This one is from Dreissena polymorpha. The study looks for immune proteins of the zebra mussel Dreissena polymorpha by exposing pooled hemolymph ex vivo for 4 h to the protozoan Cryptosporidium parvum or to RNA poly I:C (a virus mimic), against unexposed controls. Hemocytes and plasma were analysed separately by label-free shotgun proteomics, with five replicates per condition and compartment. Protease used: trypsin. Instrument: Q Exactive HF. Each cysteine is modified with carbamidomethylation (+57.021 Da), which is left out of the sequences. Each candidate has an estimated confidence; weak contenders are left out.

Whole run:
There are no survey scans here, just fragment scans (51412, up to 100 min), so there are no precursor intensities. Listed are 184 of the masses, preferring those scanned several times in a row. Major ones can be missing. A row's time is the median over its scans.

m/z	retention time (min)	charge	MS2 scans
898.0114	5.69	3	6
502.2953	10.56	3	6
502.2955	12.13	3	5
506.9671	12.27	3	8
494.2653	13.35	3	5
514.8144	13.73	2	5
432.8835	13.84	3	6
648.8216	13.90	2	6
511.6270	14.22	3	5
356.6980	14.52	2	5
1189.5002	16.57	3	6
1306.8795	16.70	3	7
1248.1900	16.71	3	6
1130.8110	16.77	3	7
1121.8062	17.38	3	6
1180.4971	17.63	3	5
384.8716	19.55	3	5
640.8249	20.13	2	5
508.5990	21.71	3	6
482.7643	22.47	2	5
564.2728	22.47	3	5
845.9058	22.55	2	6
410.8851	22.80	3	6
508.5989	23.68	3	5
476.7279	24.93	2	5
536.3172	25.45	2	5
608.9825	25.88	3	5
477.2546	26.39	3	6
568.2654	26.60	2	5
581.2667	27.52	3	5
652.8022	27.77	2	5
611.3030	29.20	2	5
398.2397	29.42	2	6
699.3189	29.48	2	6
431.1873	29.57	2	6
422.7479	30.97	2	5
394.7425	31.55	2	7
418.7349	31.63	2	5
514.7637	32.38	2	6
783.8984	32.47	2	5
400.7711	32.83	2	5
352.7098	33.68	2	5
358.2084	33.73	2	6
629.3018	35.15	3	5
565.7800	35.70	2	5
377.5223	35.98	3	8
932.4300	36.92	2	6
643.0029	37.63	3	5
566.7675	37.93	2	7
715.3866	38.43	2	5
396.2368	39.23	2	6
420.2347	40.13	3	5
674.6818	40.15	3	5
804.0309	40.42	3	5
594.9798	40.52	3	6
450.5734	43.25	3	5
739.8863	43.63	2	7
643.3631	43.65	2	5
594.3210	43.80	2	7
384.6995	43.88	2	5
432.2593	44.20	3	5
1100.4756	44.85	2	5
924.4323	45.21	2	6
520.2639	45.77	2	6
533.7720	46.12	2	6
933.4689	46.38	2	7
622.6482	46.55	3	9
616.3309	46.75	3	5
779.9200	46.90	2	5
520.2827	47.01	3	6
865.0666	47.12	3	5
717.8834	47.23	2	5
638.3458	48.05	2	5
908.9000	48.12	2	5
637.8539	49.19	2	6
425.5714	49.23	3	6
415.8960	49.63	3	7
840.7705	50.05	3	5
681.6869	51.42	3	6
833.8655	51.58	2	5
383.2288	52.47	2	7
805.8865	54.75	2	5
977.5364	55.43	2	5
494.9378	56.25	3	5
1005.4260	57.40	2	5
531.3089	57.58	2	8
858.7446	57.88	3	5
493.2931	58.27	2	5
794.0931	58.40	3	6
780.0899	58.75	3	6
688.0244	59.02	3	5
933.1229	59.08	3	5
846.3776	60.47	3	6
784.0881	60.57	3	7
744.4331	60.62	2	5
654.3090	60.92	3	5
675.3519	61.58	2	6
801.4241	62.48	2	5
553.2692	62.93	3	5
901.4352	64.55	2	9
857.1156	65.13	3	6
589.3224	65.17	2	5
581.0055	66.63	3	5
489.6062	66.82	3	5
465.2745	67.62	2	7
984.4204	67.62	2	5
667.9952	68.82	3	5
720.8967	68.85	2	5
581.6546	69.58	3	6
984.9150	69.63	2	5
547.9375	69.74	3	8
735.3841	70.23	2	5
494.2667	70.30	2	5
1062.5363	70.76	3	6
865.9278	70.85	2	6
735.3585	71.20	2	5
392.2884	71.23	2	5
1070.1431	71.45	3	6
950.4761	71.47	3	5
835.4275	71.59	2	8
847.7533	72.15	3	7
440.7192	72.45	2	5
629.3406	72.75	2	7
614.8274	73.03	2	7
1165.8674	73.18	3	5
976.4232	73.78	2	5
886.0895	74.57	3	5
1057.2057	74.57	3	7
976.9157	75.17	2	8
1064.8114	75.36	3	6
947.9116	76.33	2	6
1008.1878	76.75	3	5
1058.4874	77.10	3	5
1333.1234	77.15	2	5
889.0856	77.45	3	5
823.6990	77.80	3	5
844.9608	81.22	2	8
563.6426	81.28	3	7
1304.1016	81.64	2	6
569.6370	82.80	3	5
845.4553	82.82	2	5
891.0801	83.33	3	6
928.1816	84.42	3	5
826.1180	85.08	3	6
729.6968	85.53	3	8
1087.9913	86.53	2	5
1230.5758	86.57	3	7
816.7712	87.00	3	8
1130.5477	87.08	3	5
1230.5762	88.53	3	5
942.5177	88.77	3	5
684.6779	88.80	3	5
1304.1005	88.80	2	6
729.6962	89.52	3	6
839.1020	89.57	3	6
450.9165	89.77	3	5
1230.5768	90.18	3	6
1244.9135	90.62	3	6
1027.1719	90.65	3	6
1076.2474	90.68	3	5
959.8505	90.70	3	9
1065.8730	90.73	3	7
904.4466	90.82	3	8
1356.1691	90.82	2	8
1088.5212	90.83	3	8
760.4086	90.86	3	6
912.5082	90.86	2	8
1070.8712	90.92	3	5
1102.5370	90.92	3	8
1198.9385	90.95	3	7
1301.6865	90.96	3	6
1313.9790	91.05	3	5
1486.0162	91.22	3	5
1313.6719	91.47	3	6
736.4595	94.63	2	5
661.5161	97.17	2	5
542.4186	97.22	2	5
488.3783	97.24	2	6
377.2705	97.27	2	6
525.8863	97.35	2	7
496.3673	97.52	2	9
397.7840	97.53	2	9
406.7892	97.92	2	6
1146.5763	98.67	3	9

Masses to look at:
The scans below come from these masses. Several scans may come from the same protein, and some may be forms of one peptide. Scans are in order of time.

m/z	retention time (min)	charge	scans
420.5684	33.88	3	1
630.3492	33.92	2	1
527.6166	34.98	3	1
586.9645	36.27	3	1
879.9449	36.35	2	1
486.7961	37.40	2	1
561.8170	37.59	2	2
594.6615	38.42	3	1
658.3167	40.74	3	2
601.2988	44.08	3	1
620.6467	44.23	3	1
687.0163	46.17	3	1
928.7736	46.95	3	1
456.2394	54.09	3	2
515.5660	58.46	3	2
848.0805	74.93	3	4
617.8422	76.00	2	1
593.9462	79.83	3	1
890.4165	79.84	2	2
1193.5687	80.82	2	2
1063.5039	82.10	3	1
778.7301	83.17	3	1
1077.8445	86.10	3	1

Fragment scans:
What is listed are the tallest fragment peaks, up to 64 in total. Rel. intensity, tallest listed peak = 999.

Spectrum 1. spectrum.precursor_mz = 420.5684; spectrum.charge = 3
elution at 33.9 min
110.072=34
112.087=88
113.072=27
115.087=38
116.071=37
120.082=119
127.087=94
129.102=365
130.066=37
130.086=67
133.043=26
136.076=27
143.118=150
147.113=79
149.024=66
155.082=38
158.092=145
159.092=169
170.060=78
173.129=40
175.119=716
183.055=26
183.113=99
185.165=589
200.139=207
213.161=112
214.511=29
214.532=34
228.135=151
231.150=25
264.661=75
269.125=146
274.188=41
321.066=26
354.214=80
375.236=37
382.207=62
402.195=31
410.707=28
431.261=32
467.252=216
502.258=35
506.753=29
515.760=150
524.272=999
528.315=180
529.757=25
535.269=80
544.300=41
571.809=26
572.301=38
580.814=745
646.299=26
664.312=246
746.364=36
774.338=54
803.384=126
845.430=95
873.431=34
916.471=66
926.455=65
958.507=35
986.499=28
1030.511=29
Assignment: VLNLRECTVR (99%)
Protein: Protein kinase domain-containing protein (DPMN_108067, A0A9D4K8C6)
Assigned peaks: 112.087 (Imm-R-NH3), 133.043 (Imm-C(cam)), 158.092 (y(1)-NH3), 175.119 (y(1)), 185.165 (a(2)), 200.139 (int. LN-CO), 213.161 (b(2)), 228.135 (int. LN), 274.188 (y(2)), 354.214 (b(6)-H2O++), 375.236 (y(3)), 402.195 (y(6)-NH3++), 410.707 (y(6)++), 467.252 (y(7)++), 515.760 (y(8)-NH3++), 524.272 (y(8)++), 535.269 (y(4)), 571.809 (y(9)-H2O++), 572.301 (y(9)-NH3++), 580.814 (y(9)++), 646.299 (y(5)-H2O), 664.312 (y(5)), 803.384 (y(6)-NH3), 916.471 (y(7)-NH3), 986.499 (b(8)), 1030.511 (y(8)-NH3)

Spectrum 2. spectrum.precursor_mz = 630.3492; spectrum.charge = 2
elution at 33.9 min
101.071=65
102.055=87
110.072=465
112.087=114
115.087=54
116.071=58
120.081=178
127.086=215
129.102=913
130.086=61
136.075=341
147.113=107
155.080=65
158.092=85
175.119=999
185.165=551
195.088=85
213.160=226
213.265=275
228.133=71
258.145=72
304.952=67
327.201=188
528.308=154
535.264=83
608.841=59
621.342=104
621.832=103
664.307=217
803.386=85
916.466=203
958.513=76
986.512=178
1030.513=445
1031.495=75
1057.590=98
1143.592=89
The same neutral mass as scan 1, in a different charge state and at about the same time. Recurring here: that scan's b(2), b(8), y(1), y(4) and y(5).
Assignment: VLNLRECTVR (99%)
Protein: Protein kinase domain-containing protein (DPMN_108067, A0A9D4K8C6)
Assigned peaks: 102.055 (Imm-E), 112.087 (Imm-R-NH3), 158.092 (y(1)-NH3), 175.119 (y(1)), 185.165 (a(2)), 213.160 (b(2)), 228.133 (int. LN), 327.201 (b(3)), 535.264 (y(4)), 621.342 (prec-H2O++), 621.832 (prec-NH3++), 664.307 (y(5)), 803.386 (y(6)-NH3), 916.466 (y(7)-NH3), 958.513 (a(8)), 986.512 (b(8)), 1030.513 (y(8)-NH3), 1143.592 (y(9)-NH3)

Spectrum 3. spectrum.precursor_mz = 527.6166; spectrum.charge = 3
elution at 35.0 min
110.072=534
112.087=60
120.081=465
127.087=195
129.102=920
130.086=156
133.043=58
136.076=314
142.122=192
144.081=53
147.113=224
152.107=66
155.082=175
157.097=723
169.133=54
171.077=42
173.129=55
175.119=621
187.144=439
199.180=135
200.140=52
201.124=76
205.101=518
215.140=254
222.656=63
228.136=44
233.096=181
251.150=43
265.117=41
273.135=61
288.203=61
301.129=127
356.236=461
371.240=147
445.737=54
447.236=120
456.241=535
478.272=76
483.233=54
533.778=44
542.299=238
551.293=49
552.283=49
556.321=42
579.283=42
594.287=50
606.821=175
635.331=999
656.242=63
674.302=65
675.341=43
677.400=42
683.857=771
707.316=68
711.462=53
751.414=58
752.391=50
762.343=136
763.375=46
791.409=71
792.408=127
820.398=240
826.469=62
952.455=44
Assignment: LTPGEQEDLARPVR (99%)
Protein: Amine oxidase (DPMN_025494, A0A9D4LRL3)
Assigned peaks: 112.087 (Imm-R-NH3), 175.119 (y(1)), 187.144 (a(2)), 215.140 (b(2)), 356.236 (y(6)++), 371.240 (y(3)), 456.241 (y(12)+++), 478.272 (y(8)++), 542.299 (y(9)++), 606.821 (y(10)++), 635.331 (y(11)++), 675.341 (y(12)-NH3++), 683.857 (y(12)++), 711.462 (y(6))

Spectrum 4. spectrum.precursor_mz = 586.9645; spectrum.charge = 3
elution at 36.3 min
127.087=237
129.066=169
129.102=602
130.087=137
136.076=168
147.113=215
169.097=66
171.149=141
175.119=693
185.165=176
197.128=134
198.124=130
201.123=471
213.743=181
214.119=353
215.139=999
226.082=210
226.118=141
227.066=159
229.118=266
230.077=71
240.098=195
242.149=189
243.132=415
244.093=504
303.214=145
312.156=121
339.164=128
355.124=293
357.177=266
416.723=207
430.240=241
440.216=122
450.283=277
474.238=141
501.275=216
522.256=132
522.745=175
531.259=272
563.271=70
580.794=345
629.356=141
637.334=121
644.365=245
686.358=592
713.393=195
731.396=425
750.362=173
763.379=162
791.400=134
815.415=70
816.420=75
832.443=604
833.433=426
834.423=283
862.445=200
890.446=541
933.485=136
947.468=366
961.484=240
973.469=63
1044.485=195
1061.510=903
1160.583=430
Assignment: LEQDIVNDTSGHFKR (99%)
Protein: Annexin (DPMN_025094, A0A9D4LQG7)
Assigned peaks: 175.119 (y(1)), 201.123 (int. DI-CO), 214.119 (int. VN), 215.139 (a(2)), 229.118 (int. DI), 230.077 (int. ND), 243.132 (b(2)), 244.093 (int. QD), 303.214 (y(2)), 357.177 (int. QDI), 416.723 (y(7)++), 450.283 (y(3)), 474.238 (y(8)++), 522.256 (y(9)-H2O++), 522.745 (y(9)-NH3++), 531.259 (y(9)++), 580.794 (y(10)++), 637.334 (y(11)++), 644.365 (y(5)), 731.396 (y(6)), 750.362 (y(13)-NH3++), 815.415 (y(7)-NH3), 832.443 (y(7)), 947.468 (y(8)), 1044.485 (y(9)-NH3), 1061.510 (y(9)), 1160.583 (y(10))

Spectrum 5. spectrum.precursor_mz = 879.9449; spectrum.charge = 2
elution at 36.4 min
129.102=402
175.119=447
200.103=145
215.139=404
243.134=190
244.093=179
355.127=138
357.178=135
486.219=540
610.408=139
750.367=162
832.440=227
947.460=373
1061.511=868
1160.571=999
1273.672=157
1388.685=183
The same neutral mass as scan 4, at another charge and at about the same time. Recurring here: that scan's b(2), y(1), y(7), y(8), y(9) and y(10).
Assignment: LEQDIVNDTSGHFKR (99%)
Protein: Annexin (DPMN_025094, A0A9D4LQG7)
Assigned peaks: 175.119 (y(1)), 215.139 (a(2)), 243.134 (b(2)), 244.093 (int. QD), 357.178 (int. QDI), 486.219 (b(4)), 750.367 (y(13)-NH3++), 832.440 (y(7)), 947.460 (y(8)), 1061.511 (y(9)), 1160.571 (y(10)), 1273.672 (y(11)), 1388.685 (y(12))

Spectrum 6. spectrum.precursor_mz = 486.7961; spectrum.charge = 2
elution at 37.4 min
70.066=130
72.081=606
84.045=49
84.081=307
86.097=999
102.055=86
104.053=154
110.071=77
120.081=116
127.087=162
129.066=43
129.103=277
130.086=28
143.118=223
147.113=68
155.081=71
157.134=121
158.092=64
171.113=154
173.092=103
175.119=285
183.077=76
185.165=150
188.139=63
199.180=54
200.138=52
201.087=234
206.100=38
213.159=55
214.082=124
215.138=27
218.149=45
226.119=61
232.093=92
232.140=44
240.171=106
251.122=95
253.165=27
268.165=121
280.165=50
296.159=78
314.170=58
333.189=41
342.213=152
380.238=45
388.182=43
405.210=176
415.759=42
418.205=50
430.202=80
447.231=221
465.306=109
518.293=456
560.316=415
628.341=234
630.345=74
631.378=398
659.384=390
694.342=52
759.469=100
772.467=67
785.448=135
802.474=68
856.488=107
Assignment: VAK(carb)ILTER (85%)
Protein: Protein kinase domain-containing protein (DPMN_108067, A0A9D4K8C6)
Assigned peaks: 72.081 (Imm-V), 84.045 (Imm-E-H2O), 86.097 (Imm-L/I), 102.055 (Imm-E), 143.118 (a(2)), 158.092 (y(1)-NH3), 171.113 (b(2)), 175.119 (y(1)), 215.138 (int. LT), 342.213 (b(3)), 388.182 (y(3)-NH3), 405.210 (y(3)), 518.293 (y(4)), 631.378 (y(5)), 785.448 (y(6)-NH3), 802.474 (y(6)), 856.488 (y(7)-NH3)

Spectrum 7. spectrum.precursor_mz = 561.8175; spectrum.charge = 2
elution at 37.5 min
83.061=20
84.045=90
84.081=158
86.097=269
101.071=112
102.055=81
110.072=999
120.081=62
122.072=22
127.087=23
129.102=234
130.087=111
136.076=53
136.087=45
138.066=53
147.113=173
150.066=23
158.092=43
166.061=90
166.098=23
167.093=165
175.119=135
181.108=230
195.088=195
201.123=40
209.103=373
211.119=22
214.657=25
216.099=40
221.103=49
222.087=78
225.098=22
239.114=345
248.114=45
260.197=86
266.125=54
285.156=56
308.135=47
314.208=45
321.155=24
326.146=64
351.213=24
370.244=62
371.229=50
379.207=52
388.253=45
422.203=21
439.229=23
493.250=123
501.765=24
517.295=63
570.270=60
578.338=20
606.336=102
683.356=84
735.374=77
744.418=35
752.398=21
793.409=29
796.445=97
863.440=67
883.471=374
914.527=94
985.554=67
Assignment: HAGINIEQLK (99%)
Protein: Protein kinase domain-containing protein (DPMN_108067, A0A9D4K8C6)
Assigned peaks: 84.045 (Imm-E-H2O), 84.081 (Imm-K-NH3), 86.097 (Imm-L/I), 101.071 (Imm-Q), 102.055 (Imm-E), 110.072 (Imm-H), 129.102 (y(1)-H2O), 130.087 (y(1)-NH3), 147.113 (y(1)), 181.108 (a(2)), 209.103 (b(2)), 248.114 (b(3)-H2O), 260.197 (y(2)), 266.125 (b(3)), 285.156 (int. GIN), 351.213 (a(4)), 370.244 (y(3)-H2O), 371.229 (y(3)-NH3), 379.207 (b(4)), 388.253 (y(3)), 493.250 (b(5)), 517.295 (y(4)), 578.338 (a(6)), 606.336 (b(6)), 735.374 (b(7)), 744.418 (y(6)), 863.440 (b(8)), 914.527 (y(8)), 985.554 (y(9))
Further peaks fit a co-eluting peptide: THSLLMTYR, charge 2, m/z 561.29; its peaks: 175.119 (y(1)), 239.114 (b(2)), 326.146 (b(3)), 439.229 (b(4)), 570.270 (y(4)), 683.356 (b(6)), 883.471 (y(7))

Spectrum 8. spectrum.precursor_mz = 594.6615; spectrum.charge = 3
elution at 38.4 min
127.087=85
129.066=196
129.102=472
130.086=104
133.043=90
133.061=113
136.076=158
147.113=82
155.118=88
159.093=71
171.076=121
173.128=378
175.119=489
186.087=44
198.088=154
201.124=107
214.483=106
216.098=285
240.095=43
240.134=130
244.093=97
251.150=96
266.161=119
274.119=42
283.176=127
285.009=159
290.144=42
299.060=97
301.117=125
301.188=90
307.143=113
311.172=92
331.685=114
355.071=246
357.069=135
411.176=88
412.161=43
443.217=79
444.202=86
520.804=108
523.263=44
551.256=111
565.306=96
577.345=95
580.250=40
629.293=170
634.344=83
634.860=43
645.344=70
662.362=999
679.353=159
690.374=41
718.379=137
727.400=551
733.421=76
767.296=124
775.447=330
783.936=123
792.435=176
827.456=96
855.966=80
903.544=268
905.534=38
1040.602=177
Assignment: AGSLGQDLHKIPFKDR (99%)
Protein: Protein kinase domain-containing protein (DPMN_108067, A0A9D4K8C6)
Assigned peaks: 129.066 (b(2)), 173.128 (int. SL-CO), 175.119 (y(1)), 186.087 (int. GQ), 198.088 (b(3)-H2O), 201.124 (int. SL), 216.098 (b(3)), 244.093 (int. QD), 251.150 (int. LH), 266.161 (int. HK), 290.144 (y(2)), 301.117 (int. GQD), 311.172 (b(4)-H2O), 331.685 (y(5)++), 520.804 (y(8)++), 565.306 (y(4)), 577.345 (y(9)++), 629.293 (b(7)), 634.860 (y(10)++), 662.362 (y(5)), 690.374 (y(11)-NH3++), 727.400 (y(12)++), 775.447 (y(6)), 783.936 (y(13)++), 827.456 (y(14)++), 855.966 (y(15)++), 903.544 (y(7)), 1040.602 (y(8))

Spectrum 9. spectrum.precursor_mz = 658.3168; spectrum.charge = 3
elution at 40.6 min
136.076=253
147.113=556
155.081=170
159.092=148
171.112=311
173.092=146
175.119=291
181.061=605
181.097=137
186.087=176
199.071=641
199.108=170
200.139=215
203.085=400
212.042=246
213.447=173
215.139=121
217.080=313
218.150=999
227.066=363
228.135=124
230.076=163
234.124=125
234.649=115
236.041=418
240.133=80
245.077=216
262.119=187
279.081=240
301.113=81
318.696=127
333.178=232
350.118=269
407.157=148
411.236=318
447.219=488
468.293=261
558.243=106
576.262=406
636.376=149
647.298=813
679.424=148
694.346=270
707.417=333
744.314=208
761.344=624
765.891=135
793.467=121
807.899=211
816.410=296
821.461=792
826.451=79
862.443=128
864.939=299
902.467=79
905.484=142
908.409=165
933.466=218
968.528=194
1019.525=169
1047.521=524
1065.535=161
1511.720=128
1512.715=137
Assignment: EDPTLRPAANFNAENDAK (99%)
Protein: Annexin (DPMN_025094, A0A9D4LQG7)
Assigned peaks: 147.113 (y(1)), 171.112 (int. PT-CO), 181.097 (int. PT-H2O), 186.087 (int. AN), 199.108 (int. PT), 200.139 (y(2)-H2O), 215.139 (int. TL), 217.080 (a(2)), 218.150 (y(2)), 227.066 (b(2)-H2O), 230.076 (int. ND), 234.124 (int. NF-CO), 240.133 (int. PAA), 245.077 (b(2)), 262.119 (int. NF), 301.113 (int. NDA), 333.178 (y(3)), 447.219 (y(4)), 468.293 (int. PTLR), 576.262 (y(5)), 647.298 (y(6)), 694.346 (b(6)-H2O), 744.314 (y(7)-NH3), 761.344 (y(7)), 765.891 (y(14)++), 807.899 (y(15)-NH3++), 816.410 (y(15)++), 862.443 (b(8)-H2O), 864.939 (y(16)++), 908.409 (y(8)), 1047.521 (b(10)-H2O), 1065.535 (b(10))

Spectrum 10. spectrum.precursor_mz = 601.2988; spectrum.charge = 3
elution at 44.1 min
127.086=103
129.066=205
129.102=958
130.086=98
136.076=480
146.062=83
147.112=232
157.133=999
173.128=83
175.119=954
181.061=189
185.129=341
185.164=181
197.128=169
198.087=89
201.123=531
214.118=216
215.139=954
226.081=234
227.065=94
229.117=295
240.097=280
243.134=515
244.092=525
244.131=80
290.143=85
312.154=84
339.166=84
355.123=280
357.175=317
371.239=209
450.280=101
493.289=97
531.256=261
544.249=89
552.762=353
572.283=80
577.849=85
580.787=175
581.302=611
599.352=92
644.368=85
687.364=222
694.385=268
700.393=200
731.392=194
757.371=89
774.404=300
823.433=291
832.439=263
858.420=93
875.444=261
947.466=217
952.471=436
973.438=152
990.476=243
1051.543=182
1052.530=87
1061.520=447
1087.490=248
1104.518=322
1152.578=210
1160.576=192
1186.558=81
Assignment: no reliable match

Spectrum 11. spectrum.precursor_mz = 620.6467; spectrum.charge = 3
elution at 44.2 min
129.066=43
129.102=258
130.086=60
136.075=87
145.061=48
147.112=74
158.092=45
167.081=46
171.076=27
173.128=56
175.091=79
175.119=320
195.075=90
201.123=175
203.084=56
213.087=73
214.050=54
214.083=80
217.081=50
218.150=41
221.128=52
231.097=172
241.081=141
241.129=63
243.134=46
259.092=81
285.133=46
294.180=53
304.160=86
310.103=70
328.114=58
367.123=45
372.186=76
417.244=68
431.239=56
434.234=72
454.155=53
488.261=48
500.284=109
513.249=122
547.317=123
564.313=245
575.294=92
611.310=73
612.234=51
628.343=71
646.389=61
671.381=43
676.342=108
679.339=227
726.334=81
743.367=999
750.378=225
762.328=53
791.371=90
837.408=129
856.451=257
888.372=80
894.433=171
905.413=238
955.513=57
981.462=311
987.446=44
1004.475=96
Assignment: TRLEQDIVNDTSGHFK (99%)
Protein: Annexin (DPMN_025094, A0A9D4LQG7)
Assigned peaks: 129.102 (y(1)-H2O), 130.086 (y(1)-NH3), 147.112 (y(1)), 241.129 (b(2)-NH3), 294.180 (y(2)), 372.186 (b(6)++), 431.239 (y(3)), 488.261 (y(4)), 500.284 (b(4)), 575.294 (y(5)), 611.310 (b(5)-NH3), 628.343 (b(5)), 676.342 (y(6)), 726.334 (b(6)-NH3), 743.367 (b(6)), 791.371 (y(7)), 856.451 (b(7)), 888.372 (y(8)-NH3), 905.413 (y(8)), 955.513 (b(8)), 987.446 (y(9)-NH3), 1004.475 (y(9))

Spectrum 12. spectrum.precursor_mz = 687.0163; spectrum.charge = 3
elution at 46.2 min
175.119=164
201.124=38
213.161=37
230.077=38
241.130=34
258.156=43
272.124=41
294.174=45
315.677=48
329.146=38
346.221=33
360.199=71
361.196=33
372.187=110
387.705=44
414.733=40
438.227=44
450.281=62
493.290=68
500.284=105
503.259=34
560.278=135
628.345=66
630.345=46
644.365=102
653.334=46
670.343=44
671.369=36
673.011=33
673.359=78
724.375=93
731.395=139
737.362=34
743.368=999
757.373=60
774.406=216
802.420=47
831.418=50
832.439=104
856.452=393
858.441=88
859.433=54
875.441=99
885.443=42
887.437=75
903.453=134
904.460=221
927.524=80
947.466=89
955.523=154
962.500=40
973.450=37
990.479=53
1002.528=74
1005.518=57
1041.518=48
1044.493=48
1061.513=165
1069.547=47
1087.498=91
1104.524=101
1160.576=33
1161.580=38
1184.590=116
Relative to scan 11, this peptide measures about 199.11 Da heavier. Shared peaks include that scan's b(4), b(5), b(6), b(6)++, b(7) and b(8). Moved by the same mass: scan 11's y(1) to 346.221 (y(2) here), y(2) to 493.290 (y(3) here), y(3) to 630.345 (y(4) here), y(5) to 774.406 (y(6) here), y(6) to 875.441 (y(7) here).
Assignment: TRLEQDIVNDTSGHFK(carb)R (90%)
Protein: Annexin (DPMN_025094, A0A9D4LQG7)
Assigned peaks: 175.119 (y(1)), 213.161 (int. IV), 230.077 (int. ND), 241.130 (b(2)-NH3), 258.156 (b(2)), 315.677 (y(4)++), 329.146 (int. VND), 346.221 (y(2)), 372.187 (b(6)++), 387.705 (y(6)++), 438.227 (y(7)++), 493.290 (y(3)), 500.284 (b(4)), 628.345 (b(5)), 630.345 (y(4)), 653.334 (y(16)+++), 670.343 (y(5)-NH3), 743.368 (b(6)), 757.373 (y(6)-NH3), 774.406 (y(6)), 856.452 (b(7)), 875.441 (y(7)), 927.524 (a(8)), 955.523 (b(8)), 973.450 (y(8)-NH3), 990.479 (y(8)), 1087.498 (y(9)-NH3), 1104.524 (y(9)), 1184.590 (b(10))

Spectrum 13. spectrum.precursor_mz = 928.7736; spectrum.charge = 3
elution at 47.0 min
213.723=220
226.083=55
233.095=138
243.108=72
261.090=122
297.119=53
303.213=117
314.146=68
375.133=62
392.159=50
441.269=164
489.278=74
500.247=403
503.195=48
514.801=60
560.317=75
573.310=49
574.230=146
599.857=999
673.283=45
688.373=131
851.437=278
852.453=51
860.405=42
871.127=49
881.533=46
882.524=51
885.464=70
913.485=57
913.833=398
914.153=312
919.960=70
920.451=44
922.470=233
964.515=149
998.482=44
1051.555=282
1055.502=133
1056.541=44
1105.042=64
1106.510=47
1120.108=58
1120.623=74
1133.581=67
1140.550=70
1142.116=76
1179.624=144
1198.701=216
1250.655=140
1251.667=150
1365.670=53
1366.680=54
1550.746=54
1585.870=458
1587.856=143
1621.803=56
Assignment: MENQAVDMNKANADAQSLYQAGEKR at M+2 (99%)
Protein: Annexin (DPMN_025094, A0A9D4LQG7)
Assigned peaks: 233.095 (a(2)), 261.090 (b(2)), 303.213 (y(2)), 314.146 (int. NQA), 375.133 (b(3)), 489.278 (y(4)), 503.195 (b(4)), 560.317 (y(5)), 574.230 (b(5)), 688.373 (y(6)), 851.437 (y(7)), 964.515 (y(8)), 1051.555 (y(9)), 1055.502 (y(19)++), 1105.042 (y(20)++), 1140.550 (y(21)++), 1179.624 (y(10)), 1250.655 (y(11)), 1251.667 (y(11) isotope), 1365.670 (y(12)), 1366.680 (y(12) isotope), 1550.746 (y(14)), 1621.803 (y(15))

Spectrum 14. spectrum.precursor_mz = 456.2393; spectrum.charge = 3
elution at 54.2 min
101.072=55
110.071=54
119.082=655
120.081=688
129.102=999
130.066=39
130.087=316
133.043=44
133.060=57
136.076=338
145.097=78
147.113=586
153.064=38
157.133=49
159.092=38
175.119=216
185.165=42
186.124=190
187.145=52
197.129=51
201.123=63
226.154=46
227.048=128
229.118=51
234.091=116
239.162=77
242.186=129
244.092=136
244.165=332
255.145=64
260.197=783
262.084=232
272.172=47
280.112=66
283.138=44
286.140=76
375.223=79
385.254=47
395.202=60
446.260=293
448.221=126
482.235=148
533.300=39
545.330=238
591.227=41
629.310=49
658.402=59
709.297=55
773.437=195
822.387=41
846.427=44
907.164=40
Assignment: TCFGKDLVADLK (99%)
Protein: Annexin (DPMN_025094, A0A9D4LQG7)
Assigned peaks: 120.081 (Imm-F), 129.102 (y(1)-H2O), 130.087 (y(1)-NH3), 133.043 (Imm-C(cam)), 147.113 (y(1)), 186.124 (int. GK), 201.123 (int. DL-CO), 229.118 (int. DL), 234.091 (a(2)), 242.186 (y(2)-H2O), 260.197 (y(2)), 262.084 (b(2)), 286.140 (int. VAD), 375.223 (y(3)), 446.260 (y(4)), 448.221 (int. FGKD), 545.330 (y(5)), 709.297 (b(6)), 773.437 (y(7)), 822.387 (b(7))

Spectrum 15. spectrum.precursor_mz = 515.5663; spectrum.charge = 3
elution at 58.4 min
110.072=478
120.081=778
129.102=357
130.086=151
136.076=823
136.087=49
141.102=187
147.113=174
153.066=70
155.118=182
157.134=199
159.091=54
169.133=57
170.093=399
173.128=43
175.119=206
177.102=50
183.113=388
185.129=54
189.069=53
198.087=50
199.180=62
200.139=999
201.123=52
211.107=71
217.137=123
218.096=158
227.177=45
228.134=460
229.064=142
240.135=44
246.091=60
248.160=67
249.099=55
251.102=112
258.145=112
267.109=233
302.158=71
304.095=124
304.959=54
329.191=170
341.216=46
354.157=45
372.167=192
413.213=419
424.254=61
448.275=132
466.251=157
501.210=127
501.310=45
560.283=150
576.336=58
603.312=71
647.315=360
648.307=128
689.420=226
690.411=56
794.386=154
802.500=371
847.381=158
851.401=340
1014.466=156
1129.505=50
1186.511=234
Assignment: INMGDYGFSFHEK (99%)
Protein: Protein kinase domain-containing protein (DPMN_108067, A0A9D4K8C6)
Assigned peaks: 110.072 (Imm-H), 120.081 (Imm-F), 129.102 (y(1)-H2O), 130.086 (y(1)-NH3), 136.076 (Imm-Y), 147.113 (y(1)), 189.069 (int. MG), 200.139 (a(2)), 211.107 (b(2)-NH3), 218.096 (int. NM-CO), 228.134 (b(2)), 246.091 (int. NM), 249.099 (int. HE-H2O), 258.145 (y(2)-H2O), 267.109 (int. HE), 304.095 (int. MGD), 354.157 (int. SFH-H2O), 372.167 (int. SFH), 413.213 (y(3)), 501.210 (int. SFHE), 560.283 (y(4)), 647.315 (y(5)), 794.386 (y(6)), 851.401 (y(7)), 1014.466 (y(8)), 1129.505 (y(9)), 1186.511 (y(10))
Further peaks fit a co-eluting peptide: NILLQSITK, charge 2, m/z 515.32; its peaks: 248.160 (y(2)), 341.216 (b(3)), 448.275 (y(4)), 576.336 (y(5)), 689.420 (y(6)), 802.500 (y(7))

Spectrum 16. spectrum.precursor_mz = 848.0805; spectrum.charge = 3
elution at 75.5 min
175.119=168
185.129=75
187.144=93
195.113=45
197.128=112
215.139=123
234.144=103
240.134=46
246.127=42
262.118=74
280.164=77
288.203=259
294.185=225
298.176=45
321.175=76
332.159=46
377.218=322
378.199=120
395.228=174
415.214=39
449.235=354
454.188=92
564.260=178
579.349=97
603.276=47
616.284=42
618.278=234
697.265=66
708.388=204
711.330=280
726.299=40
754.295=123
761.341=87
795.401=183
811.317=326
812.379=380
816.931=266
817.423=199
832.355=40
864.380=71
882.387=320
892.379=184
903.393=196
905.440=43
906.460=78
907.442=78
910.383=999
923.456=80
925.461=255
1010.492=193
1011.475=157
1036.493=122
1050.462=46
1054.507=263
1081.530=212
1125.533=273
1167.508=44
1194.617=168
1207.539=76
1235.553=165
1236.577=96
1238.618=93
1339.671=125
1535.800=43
Assignment: RWGTDESAFNAILASQSYEQLR (99%)
Protein: Annexin (DPMN_025094, A0A9D4LQG7)
Assigned peaks: 175.119 (y(1)), 288.203 (y(2)), 616.284 (b(5)), 618.278 (b(11)++), 795.401 (y(6)), 832.355 (b(7)), 903.393 (b(8)), 905.440 (y(7)-H2O), 923.456 (y(7)), 1010.492 (y(8)), 1050.462 (b(9)), 1081.530 (y(9)), 1194.617 (y(10)), 1235.553 (b(11))

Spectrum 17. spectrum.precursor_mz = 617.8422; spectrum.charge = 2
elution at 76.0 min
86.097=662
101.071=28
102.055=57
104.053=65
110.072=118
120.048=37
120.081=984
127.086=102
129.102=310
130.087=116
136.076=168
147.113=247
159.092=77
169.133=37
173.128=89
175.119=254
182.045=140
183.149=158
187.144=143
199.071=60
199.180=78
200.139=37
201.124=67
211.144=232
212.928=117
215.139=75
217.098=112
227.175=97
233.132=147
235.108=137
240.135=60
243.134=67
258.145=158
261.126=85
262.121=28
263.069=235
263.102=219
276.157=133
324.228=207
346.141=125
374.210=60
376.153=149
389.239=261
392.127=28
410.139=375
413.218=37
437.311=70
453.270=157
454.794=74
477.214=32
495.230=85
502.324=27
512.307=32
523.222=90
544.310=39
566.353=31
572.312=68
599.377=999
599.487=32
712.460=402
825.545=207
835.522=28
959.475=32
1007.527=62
Assignment: FDM(ox)IIPILEK (99%)
Protein: Protein kinase domain-containing protein (DPMN_108067, A0A9D4K8C6)
Assigned peaks: 86.097 (Imm-L/I), 102.055 (Imm-E), 104.053 (Imm-M), 120.081 (Imm-F), 129.102 (y(1)-H2O), 130.087 (y(1)-NH3), 147.113 (y(1)), 183.149 (int. IP-CO), 199.180 (int. II-CO), 211.144 (int. IP), 215.139 (int. LE-CO), 227.175 (int. II), 233.132 (int. M(ox)I-CO), 235.108 (a(2)), 243.134 (int. LE), 258.145 (y(2)-H2O), 261.126 (int. M(ox)I), 263.069 (int. DM(ox)), 263.102 (b(2)), 276.157 (y(2)), 324.228 (int. IIP), 346.141 (b(3)-CH4SO), 374.210 (int. M(ox)II), 376.153 (int. DM(ox)I), 389.239 (y(3)), 392.127 (b(3)-H2O), 410.139 (b(3)), 437.311 (int. IIPI), 453.270 (int. PILE), 495.230 (a(4)), 502.324 (y(4)), 512.307 (y(9)-CH4SO++), 523.222 (b(4)), 544.310 (y(9)++), 572.312 (b(5)-CH4SO), 599.377 (y(5)), 712.460 (y(6)), 825.545 (y(7))

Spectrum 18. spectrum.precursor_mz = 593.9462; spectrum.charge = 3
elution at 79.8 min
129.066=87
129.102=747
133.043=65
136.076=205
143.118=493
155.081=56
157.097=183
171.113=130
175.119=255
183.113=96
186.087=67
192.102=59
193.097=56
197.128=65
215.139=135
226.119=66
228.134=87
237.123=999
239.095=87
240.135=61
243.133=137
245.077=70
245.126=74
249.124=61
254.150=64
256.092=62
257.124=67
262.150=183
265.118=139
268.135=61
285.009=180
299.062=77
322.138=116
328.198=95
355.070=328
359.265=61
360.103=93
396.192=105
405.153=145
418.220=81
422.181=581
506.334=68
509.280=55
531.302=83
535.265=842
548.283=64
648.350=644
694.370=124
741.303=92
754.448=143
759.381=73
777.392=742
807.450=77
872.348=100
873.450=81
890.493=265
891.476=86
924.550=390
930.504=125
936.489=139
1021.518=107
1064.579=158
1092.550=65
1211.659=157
Assignment: GIGTDEDAMIEILCSR (99%)
Protein: Annexin (DPMN_025094, A0A9D4LQG7)
Assigned peaks: 133.043 (Imm-C(cam)), 143.118 (a(2)), 171.113 (b(2)), 175.119 (y(1)), 215.139 (int. IE-CO), 228.134 (b(3)), 243.133 (int. IE), 245.077 (int. DE), 245.126 (y(2)-NH3), 262.150 (y(2)), 268.135 (y(4)++), 360.103 (int. DED), 405.153 (y(3)-NH3), 422.181 (y(3)), 535.265 (y(4)), 648.350 (y(5)), 741.303 (b(8)-H2O), 759.381 (y(6)-H2O), 777.392 (y(6)), 872.348 (b(9)-H2O), 873.450 (y(7)-NH3), 1021.518 (y(8)), 1092.550 (y(9))

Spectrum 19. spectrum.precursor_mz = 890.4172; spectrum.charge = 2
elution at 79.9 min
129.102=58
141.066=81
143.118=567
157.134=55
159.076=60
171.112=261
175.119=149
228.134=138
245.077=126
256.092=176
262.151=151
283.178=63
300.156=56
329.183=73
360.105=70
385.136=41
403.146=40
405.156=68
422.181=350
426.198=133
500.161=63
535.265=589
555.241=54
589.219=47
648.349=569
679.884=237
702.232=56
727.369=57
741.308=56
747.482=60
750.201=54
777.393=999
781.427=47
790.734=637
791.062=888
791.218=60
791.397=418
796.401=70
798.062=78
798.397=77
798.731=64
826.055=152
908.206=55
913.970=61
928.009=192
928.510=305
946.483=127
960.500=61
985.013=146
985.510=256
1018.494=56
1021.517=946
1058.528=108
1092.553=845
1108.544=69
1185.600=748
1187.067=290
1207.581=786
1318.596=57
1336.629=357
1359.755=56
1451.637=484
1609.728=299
Same neutral mass as scan 18, in a different charge state and at about the same time. The peaks in common include scan 18's y(1), y(2), y(3), y(4), y(5), y(6), y(8) and y(9).
Assignment: GIGTDEDAMIEILCSR (99%)
Protein: Annexin (DPMN_025094, A0A9D4LQG7)
Assigned peaks: 141.066 (int. GT-H2O), 143.118 (a(2)), 159.076 (int. GT), 171.112 (b(2)), 175.119 (y(1)), 228.134 (b(3)), 245.077 (int. DE), 262.151 (y(2)), 329.183 (b(4)), 360.105 (int. DED), 403.146 (int. GTDE), 405.156 (y(3)-NH3), 422.181 (y(3)), 426.198 (b(5)-H2O), 535.265 (y(4)), 555.241 (b(6)-H2O), 648.349 (y(5)), 741.308 (b(8)-H2O), 777.393 (y(6)), 1021.517 (y(8)), 1092.553 (y(9)), 1207.581 (y(10)), 1336.629 (y(11)), 1609.728 (y(14))

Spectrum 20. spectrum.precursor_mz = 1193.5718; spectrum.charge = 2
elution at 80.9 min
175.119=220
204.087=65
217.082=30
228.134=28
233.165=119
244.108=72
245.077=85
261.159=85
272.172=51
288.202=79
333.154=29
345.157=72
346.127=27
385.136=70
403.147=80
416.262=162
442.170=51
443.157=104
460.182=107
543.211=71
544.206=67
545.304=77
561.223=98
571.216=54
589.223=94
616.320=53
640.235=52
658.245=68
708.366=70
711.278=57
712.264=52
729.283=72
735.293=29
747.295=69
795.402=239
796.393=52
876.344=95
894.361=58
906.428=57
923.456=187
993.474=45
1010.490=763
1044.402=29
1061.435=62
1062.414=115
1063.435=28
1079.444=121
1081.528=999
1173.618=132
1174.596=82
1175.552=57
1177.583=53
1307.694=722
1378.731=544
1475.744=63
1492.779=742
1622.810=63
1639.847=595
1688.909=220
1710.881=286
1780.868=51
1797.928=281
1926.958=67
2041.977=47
Relative to scan 16, this peptide measures about 156.09 Da lighter. Shared peaks include scan 16's y(1), y(2), y(6), y(7), y(8) and y(9). Moved by the same mass: that scan's b(5) to 460.182 (b(4) here), b(8) to 747.295 (b(7) here), b(9) to 894.361 (b(8) here), b(11) to 1079.444 (b(10) here).
Assignment: WGTDESAFNAILASQSYEQLR (98%)
Protein: Annexin (DPMN_025094, A0A9D4LQG7)
Assigned peaks: 175.119 (y(1)), 217.082 (int. TD), 244.108 (b(2)), 245.077 (int. DE), 288.202 (y(2)), 333.154 (int. AFN), 345.157 (b(3)), 346.127 (int. TDE), 403.147 (int. GTDE), 416.262 (y(3)), 442.170 (b(4)-H2O), 460.182 (b(4)), 545.304 (y(4)), 571.216 (b(5)-H2O), 589.223 (b(5)), 658.245 (b(6)-H2O), 708.366 (y(5)), 729.283 (b(7)-H2O), 747.295 (b(7)), 795.402 (y(6)), 876.344 (b(8)-H2O), 894.361 (b(8)), 906.428 (y(7)-NH3), 923.456 (y(7)), 993.474 (y(8)-NH3), 1010.490 (y(8)), 1061.435 (b(10)-H2O), 1062.414 (b(10)-NH3), 1079.444 (b(10)), 1081.528 (y(9)), 1177.583 (y(10)-NH3), 1307.694 (y(11)), 1378.731 (y(12)), 1475.744 (y(13)-NH3), 1492.779 (y(13)), 1622.810 (y(14)-NH3), 1639.847 (y(14)), 1710.881 (y(15)), 1797.928 (y(16)), 1926.958 (y(17)), 2041.977 (y(18))

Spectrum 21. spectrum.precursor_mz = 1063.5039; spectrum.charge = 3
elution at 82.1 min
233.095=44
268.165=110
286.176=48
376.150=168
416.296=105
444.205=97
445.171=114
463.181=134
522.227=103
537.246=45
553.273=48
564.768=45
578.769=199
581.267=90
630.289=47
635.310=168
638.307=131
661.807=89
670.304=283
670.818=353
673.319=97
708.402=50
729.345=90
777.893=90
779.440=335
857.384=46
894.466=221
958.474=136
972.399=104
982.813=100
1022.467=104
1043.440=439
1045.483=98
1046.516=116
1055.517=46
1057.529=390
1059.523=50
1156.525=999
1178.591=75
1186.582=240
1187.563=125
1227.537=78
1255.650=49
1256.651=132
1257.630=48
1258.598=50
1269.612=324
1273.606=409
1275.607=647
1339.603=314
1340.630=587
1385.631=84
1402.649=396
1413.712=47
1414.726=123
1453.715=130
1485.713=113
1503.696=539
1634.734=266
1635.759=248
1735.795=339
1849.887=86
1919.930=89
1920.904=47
Assignment: SELGGHFEDAIIALTMTESEYDAYELKR (99%)
Protein: Annexin (DPMN_025094, A0A9D4LQG7)
Assigned peaks: 233.095 (int. TM), 268.165 (int. ALT-H2O), 286.176 (int. ALT), 416.296 (y(3)), 444.205 (b(5)), 463.181 (int. FEDA), 522.227 (b(10)++), 553.273 (a(6)), 578.769 (b(11)++), 581.267 (b(6)), 635.310 (b(12)++), 670.818 (b(13)++), 708.402 (y(5)), 777.893 (b(15)++), 779.440 (y(6)), 857.384 (b(8)), 894.466 (y(7)), 972.399 (b(9)), 1043.440 (b(10)), 1057.529 (y(8)), 1156.525 (b(11)), 1186.582 (y(9)), 1269.612 (b(12)), 1273.606 (y(10)), 1340.630 (b(13)), 1385.631 (y(11)-NH3), 1402.649 (y(11)), 1453.715 (b(14)), 1503.696 (y(12)), 1634.734 (y(13)), 1735.795 (y(14)), 1919.930 (y(16))

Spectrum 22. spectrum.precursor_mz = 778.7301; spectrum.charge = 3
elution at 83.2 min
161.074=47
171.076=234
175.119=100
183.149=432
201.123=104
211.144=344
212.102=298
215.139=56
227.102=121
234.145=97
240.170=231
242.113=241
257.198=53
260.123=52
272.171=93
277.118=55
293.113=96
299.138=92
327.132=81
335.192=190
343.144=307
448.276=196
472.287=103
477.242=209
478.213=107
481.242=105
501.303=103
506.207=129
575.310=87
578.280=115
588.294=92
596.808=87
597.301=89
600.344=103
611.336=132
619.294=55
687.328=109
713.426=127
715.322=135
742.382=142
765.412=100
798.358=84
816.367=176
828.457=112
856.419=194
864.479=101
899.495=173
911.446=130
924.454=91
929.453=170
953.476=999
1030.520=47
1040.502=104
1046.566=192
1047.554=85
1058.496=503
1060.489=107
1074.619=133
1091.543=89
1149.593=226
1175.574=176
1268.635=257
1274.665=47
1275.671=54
Assignment: GMEFLHTLEPLIPNMYLTSK (90%)
Protein: Protein kinase domain-containing protein (DPMN_108067, A0A9D4K8C6)
Assigned peaks: 161.074 (a(2)), 234.145 (y(2)), 335.192 (y(3)), 343.144 (int. PNM), 448.276 (y(4)), 477.242 (y(8)++), 481.242 (int. HTLE), 506.207 (int. PNMY), 578.280 (b(10)++), 611.336 (y(5)), 619.294 (int. PNMYL), 687.328 (a(6)), 715.322 (b(6)), 742.382 (y(6)), 798.358 (b(7)-H2O), 816.367 (b(7)), 856.419 (y(7)), 911.446 (b(8)-H2O), 929.453 (b(8)), 953.476 (y(8)), 1058.496 (b(9)), 1268.635 (b(11))

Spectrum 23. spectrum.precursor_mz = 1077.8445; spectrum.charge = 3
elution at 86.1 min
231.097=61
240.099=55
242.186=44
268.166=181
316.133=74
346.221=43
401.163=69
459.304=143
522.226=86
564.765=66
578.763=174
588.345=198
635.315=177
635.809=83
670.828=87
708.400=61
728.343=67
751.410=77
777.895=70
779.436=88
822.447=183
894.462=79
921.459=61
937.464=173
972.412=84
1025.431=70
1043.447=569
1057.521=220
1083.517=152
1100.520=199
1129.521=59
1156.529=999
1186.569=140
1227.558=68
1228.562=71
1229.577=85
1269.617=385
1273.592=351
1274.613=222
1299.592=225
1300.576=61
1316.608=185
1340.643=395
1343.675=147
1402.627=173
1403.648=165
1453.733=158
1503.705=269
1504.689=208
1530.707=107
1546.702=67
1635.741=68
Relative to scan 21, this peptide measures about 43.02 Da heavier. Shared peaks include that scan's b(11), b(11)++, b(12), b(12)++, b(13), b(13)++, b(14) and b(15)++. Shifted by that mass: that scan's y(5) to 751.410, y(6) to 822.447, y(9) to 1229.577, y(10) to 1316.608, y(12) to 1546.702.
Assignment: SELGGHFEDAIIALTMTESEYDAYELK(carb)R (90%)
Protein: Annexin (DPMN_025094, A0A9D4LQG7)
Assigned peaks: 231.097 (int. TE), 346.221 (y(2)), 459.304 (y(3)), 522.226 (b(10)++), 578.763 (b(11)++), 588.345 (y(4)), 635.315 (b(12)++), 670.828 (b(13)++), 728.343 (b(7)), 751.410 (y(5)), 777.895 (b(15)++), 822.447 (y(6)), 937.464 (y(7)), 972.412 (b(9)), 1025.431 (b(10)-H2O), 1043.447 (b(10)), 1083.517 (y(8)-NH3), 1100.520 (y(8)), 1156.529 (b(11)), 1229.577 (y(9)), 1269.617 (b(12)), 1299.592 (y(10)-NH3), 1316.608 (y(10)), 1340.643 (b(13)), 1453.733 (b(14)), 1546.702 (y(12))

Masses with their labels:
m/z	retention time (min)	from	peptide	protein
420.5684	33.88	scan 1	VLNLRECTVR	Protein kinase domain-containing protein (A0A9D4K8C6)
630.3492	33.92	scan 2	VLNLRECTVR	Protein kinase domain-containing protein (A0A9D4K8C6)
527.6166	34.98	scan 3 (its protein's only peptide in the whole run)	LTPGEQEDLARPVR	Amine oxidase (A0A9D4LRL3) (rests on one peptide)
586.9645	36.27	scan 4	LEQDIVNDTSGHFKR	Annexin (A0A9D4LQG7)
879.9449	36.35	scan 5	LEQDIVNDTSGHFKR	Annexin (A0A9D4LQG7)
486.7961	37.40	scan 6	VAK(carb)ILTER	Protein kinase domain-containing protein (A0A9D4K8C6)
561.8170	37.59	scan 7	HAGINIEQLK	Protein kinase domain-containing protein (A0A9D4K8C6)
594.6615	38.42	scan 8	AGSLGQDLHKIPFKDR	Protein kinase domain-containing protein (A0A9D4K8C6)
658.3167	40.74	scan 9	EDPTLRPAANFNAENDAK	Annexin (A0A9D4LQG7)
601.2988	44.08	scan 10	unknown	-
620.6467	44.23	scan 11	TRLEQDIVNDTSGHFK	Annexin (A0A9D4LQG7)
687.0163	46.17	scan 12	TRLEQDIVNDTSGHFK(carb)R	Annexin (A0A9D4LQG7)
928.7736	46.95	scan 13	MENQAVDMNKANADAQSLYQAGEKR at M+2	Annexin (A0A9D4LQG7)
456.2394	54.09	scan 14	TCFGKDLVADLK	Annexin (A0A9D4LQG7)
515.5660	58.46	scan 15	INMGDYGFSFHEK	Protein kinase domain-containing protein (A0A9D4K8C6)
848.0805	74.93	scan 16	RWGTDESAFNAILASQSYEQLR	Annexin (A0A9D4LQG7)
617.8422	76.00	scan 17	FDM(ox)IIPILEK	Protein kinase domain-containing protein (A0A9D4K8C6)
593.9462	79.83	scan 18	GIGTDEDAMIEILCSR	Annexin (A0A9D4LQG7)
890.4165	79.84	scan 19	GIGTDEDAMIEILCSR	Annexin (A0A9D4LQG7)
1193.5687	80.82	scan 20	WGTDESAFNAILASQSYEQLR	Annexin (A0A9D4LQG7)
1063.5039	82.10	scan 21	SELGGHFEDAIIALTMTESEYDAYELKR	Annexin (A0A9D4LQG7)
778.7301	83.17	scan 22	GMEFLHTLEPLIPNMYLTSK	Protein kinase domain-containing protein (A0A9D4K8C6)
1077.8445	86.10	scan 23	SELGGHFEDAIIALTMTESEYDAYELK(carb)R	Annexin (A0A9D4LQG7)

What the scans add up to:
- Scans 1, 2, 6, 7, 8, 15, 17 and 22: 7 peptides of Protein kinase domain-containing protein (DPMN_108067, A0A9D4K8C6). These scans cover residues 144-167, 184-193, 220-229, 301-320, 332-344 and 436-445 of its 445 residues.
- Scans 4, 5, 9, 11, 12, 13, 14, 16, 18, 19, 20, 21 and 23: 10 peptides of Annexin (DPMN_025094, A0A9D4LQG7). These scans cover residues 248-265, 302-341, 345-360, 378-394 and 405-450 of its 483 residues.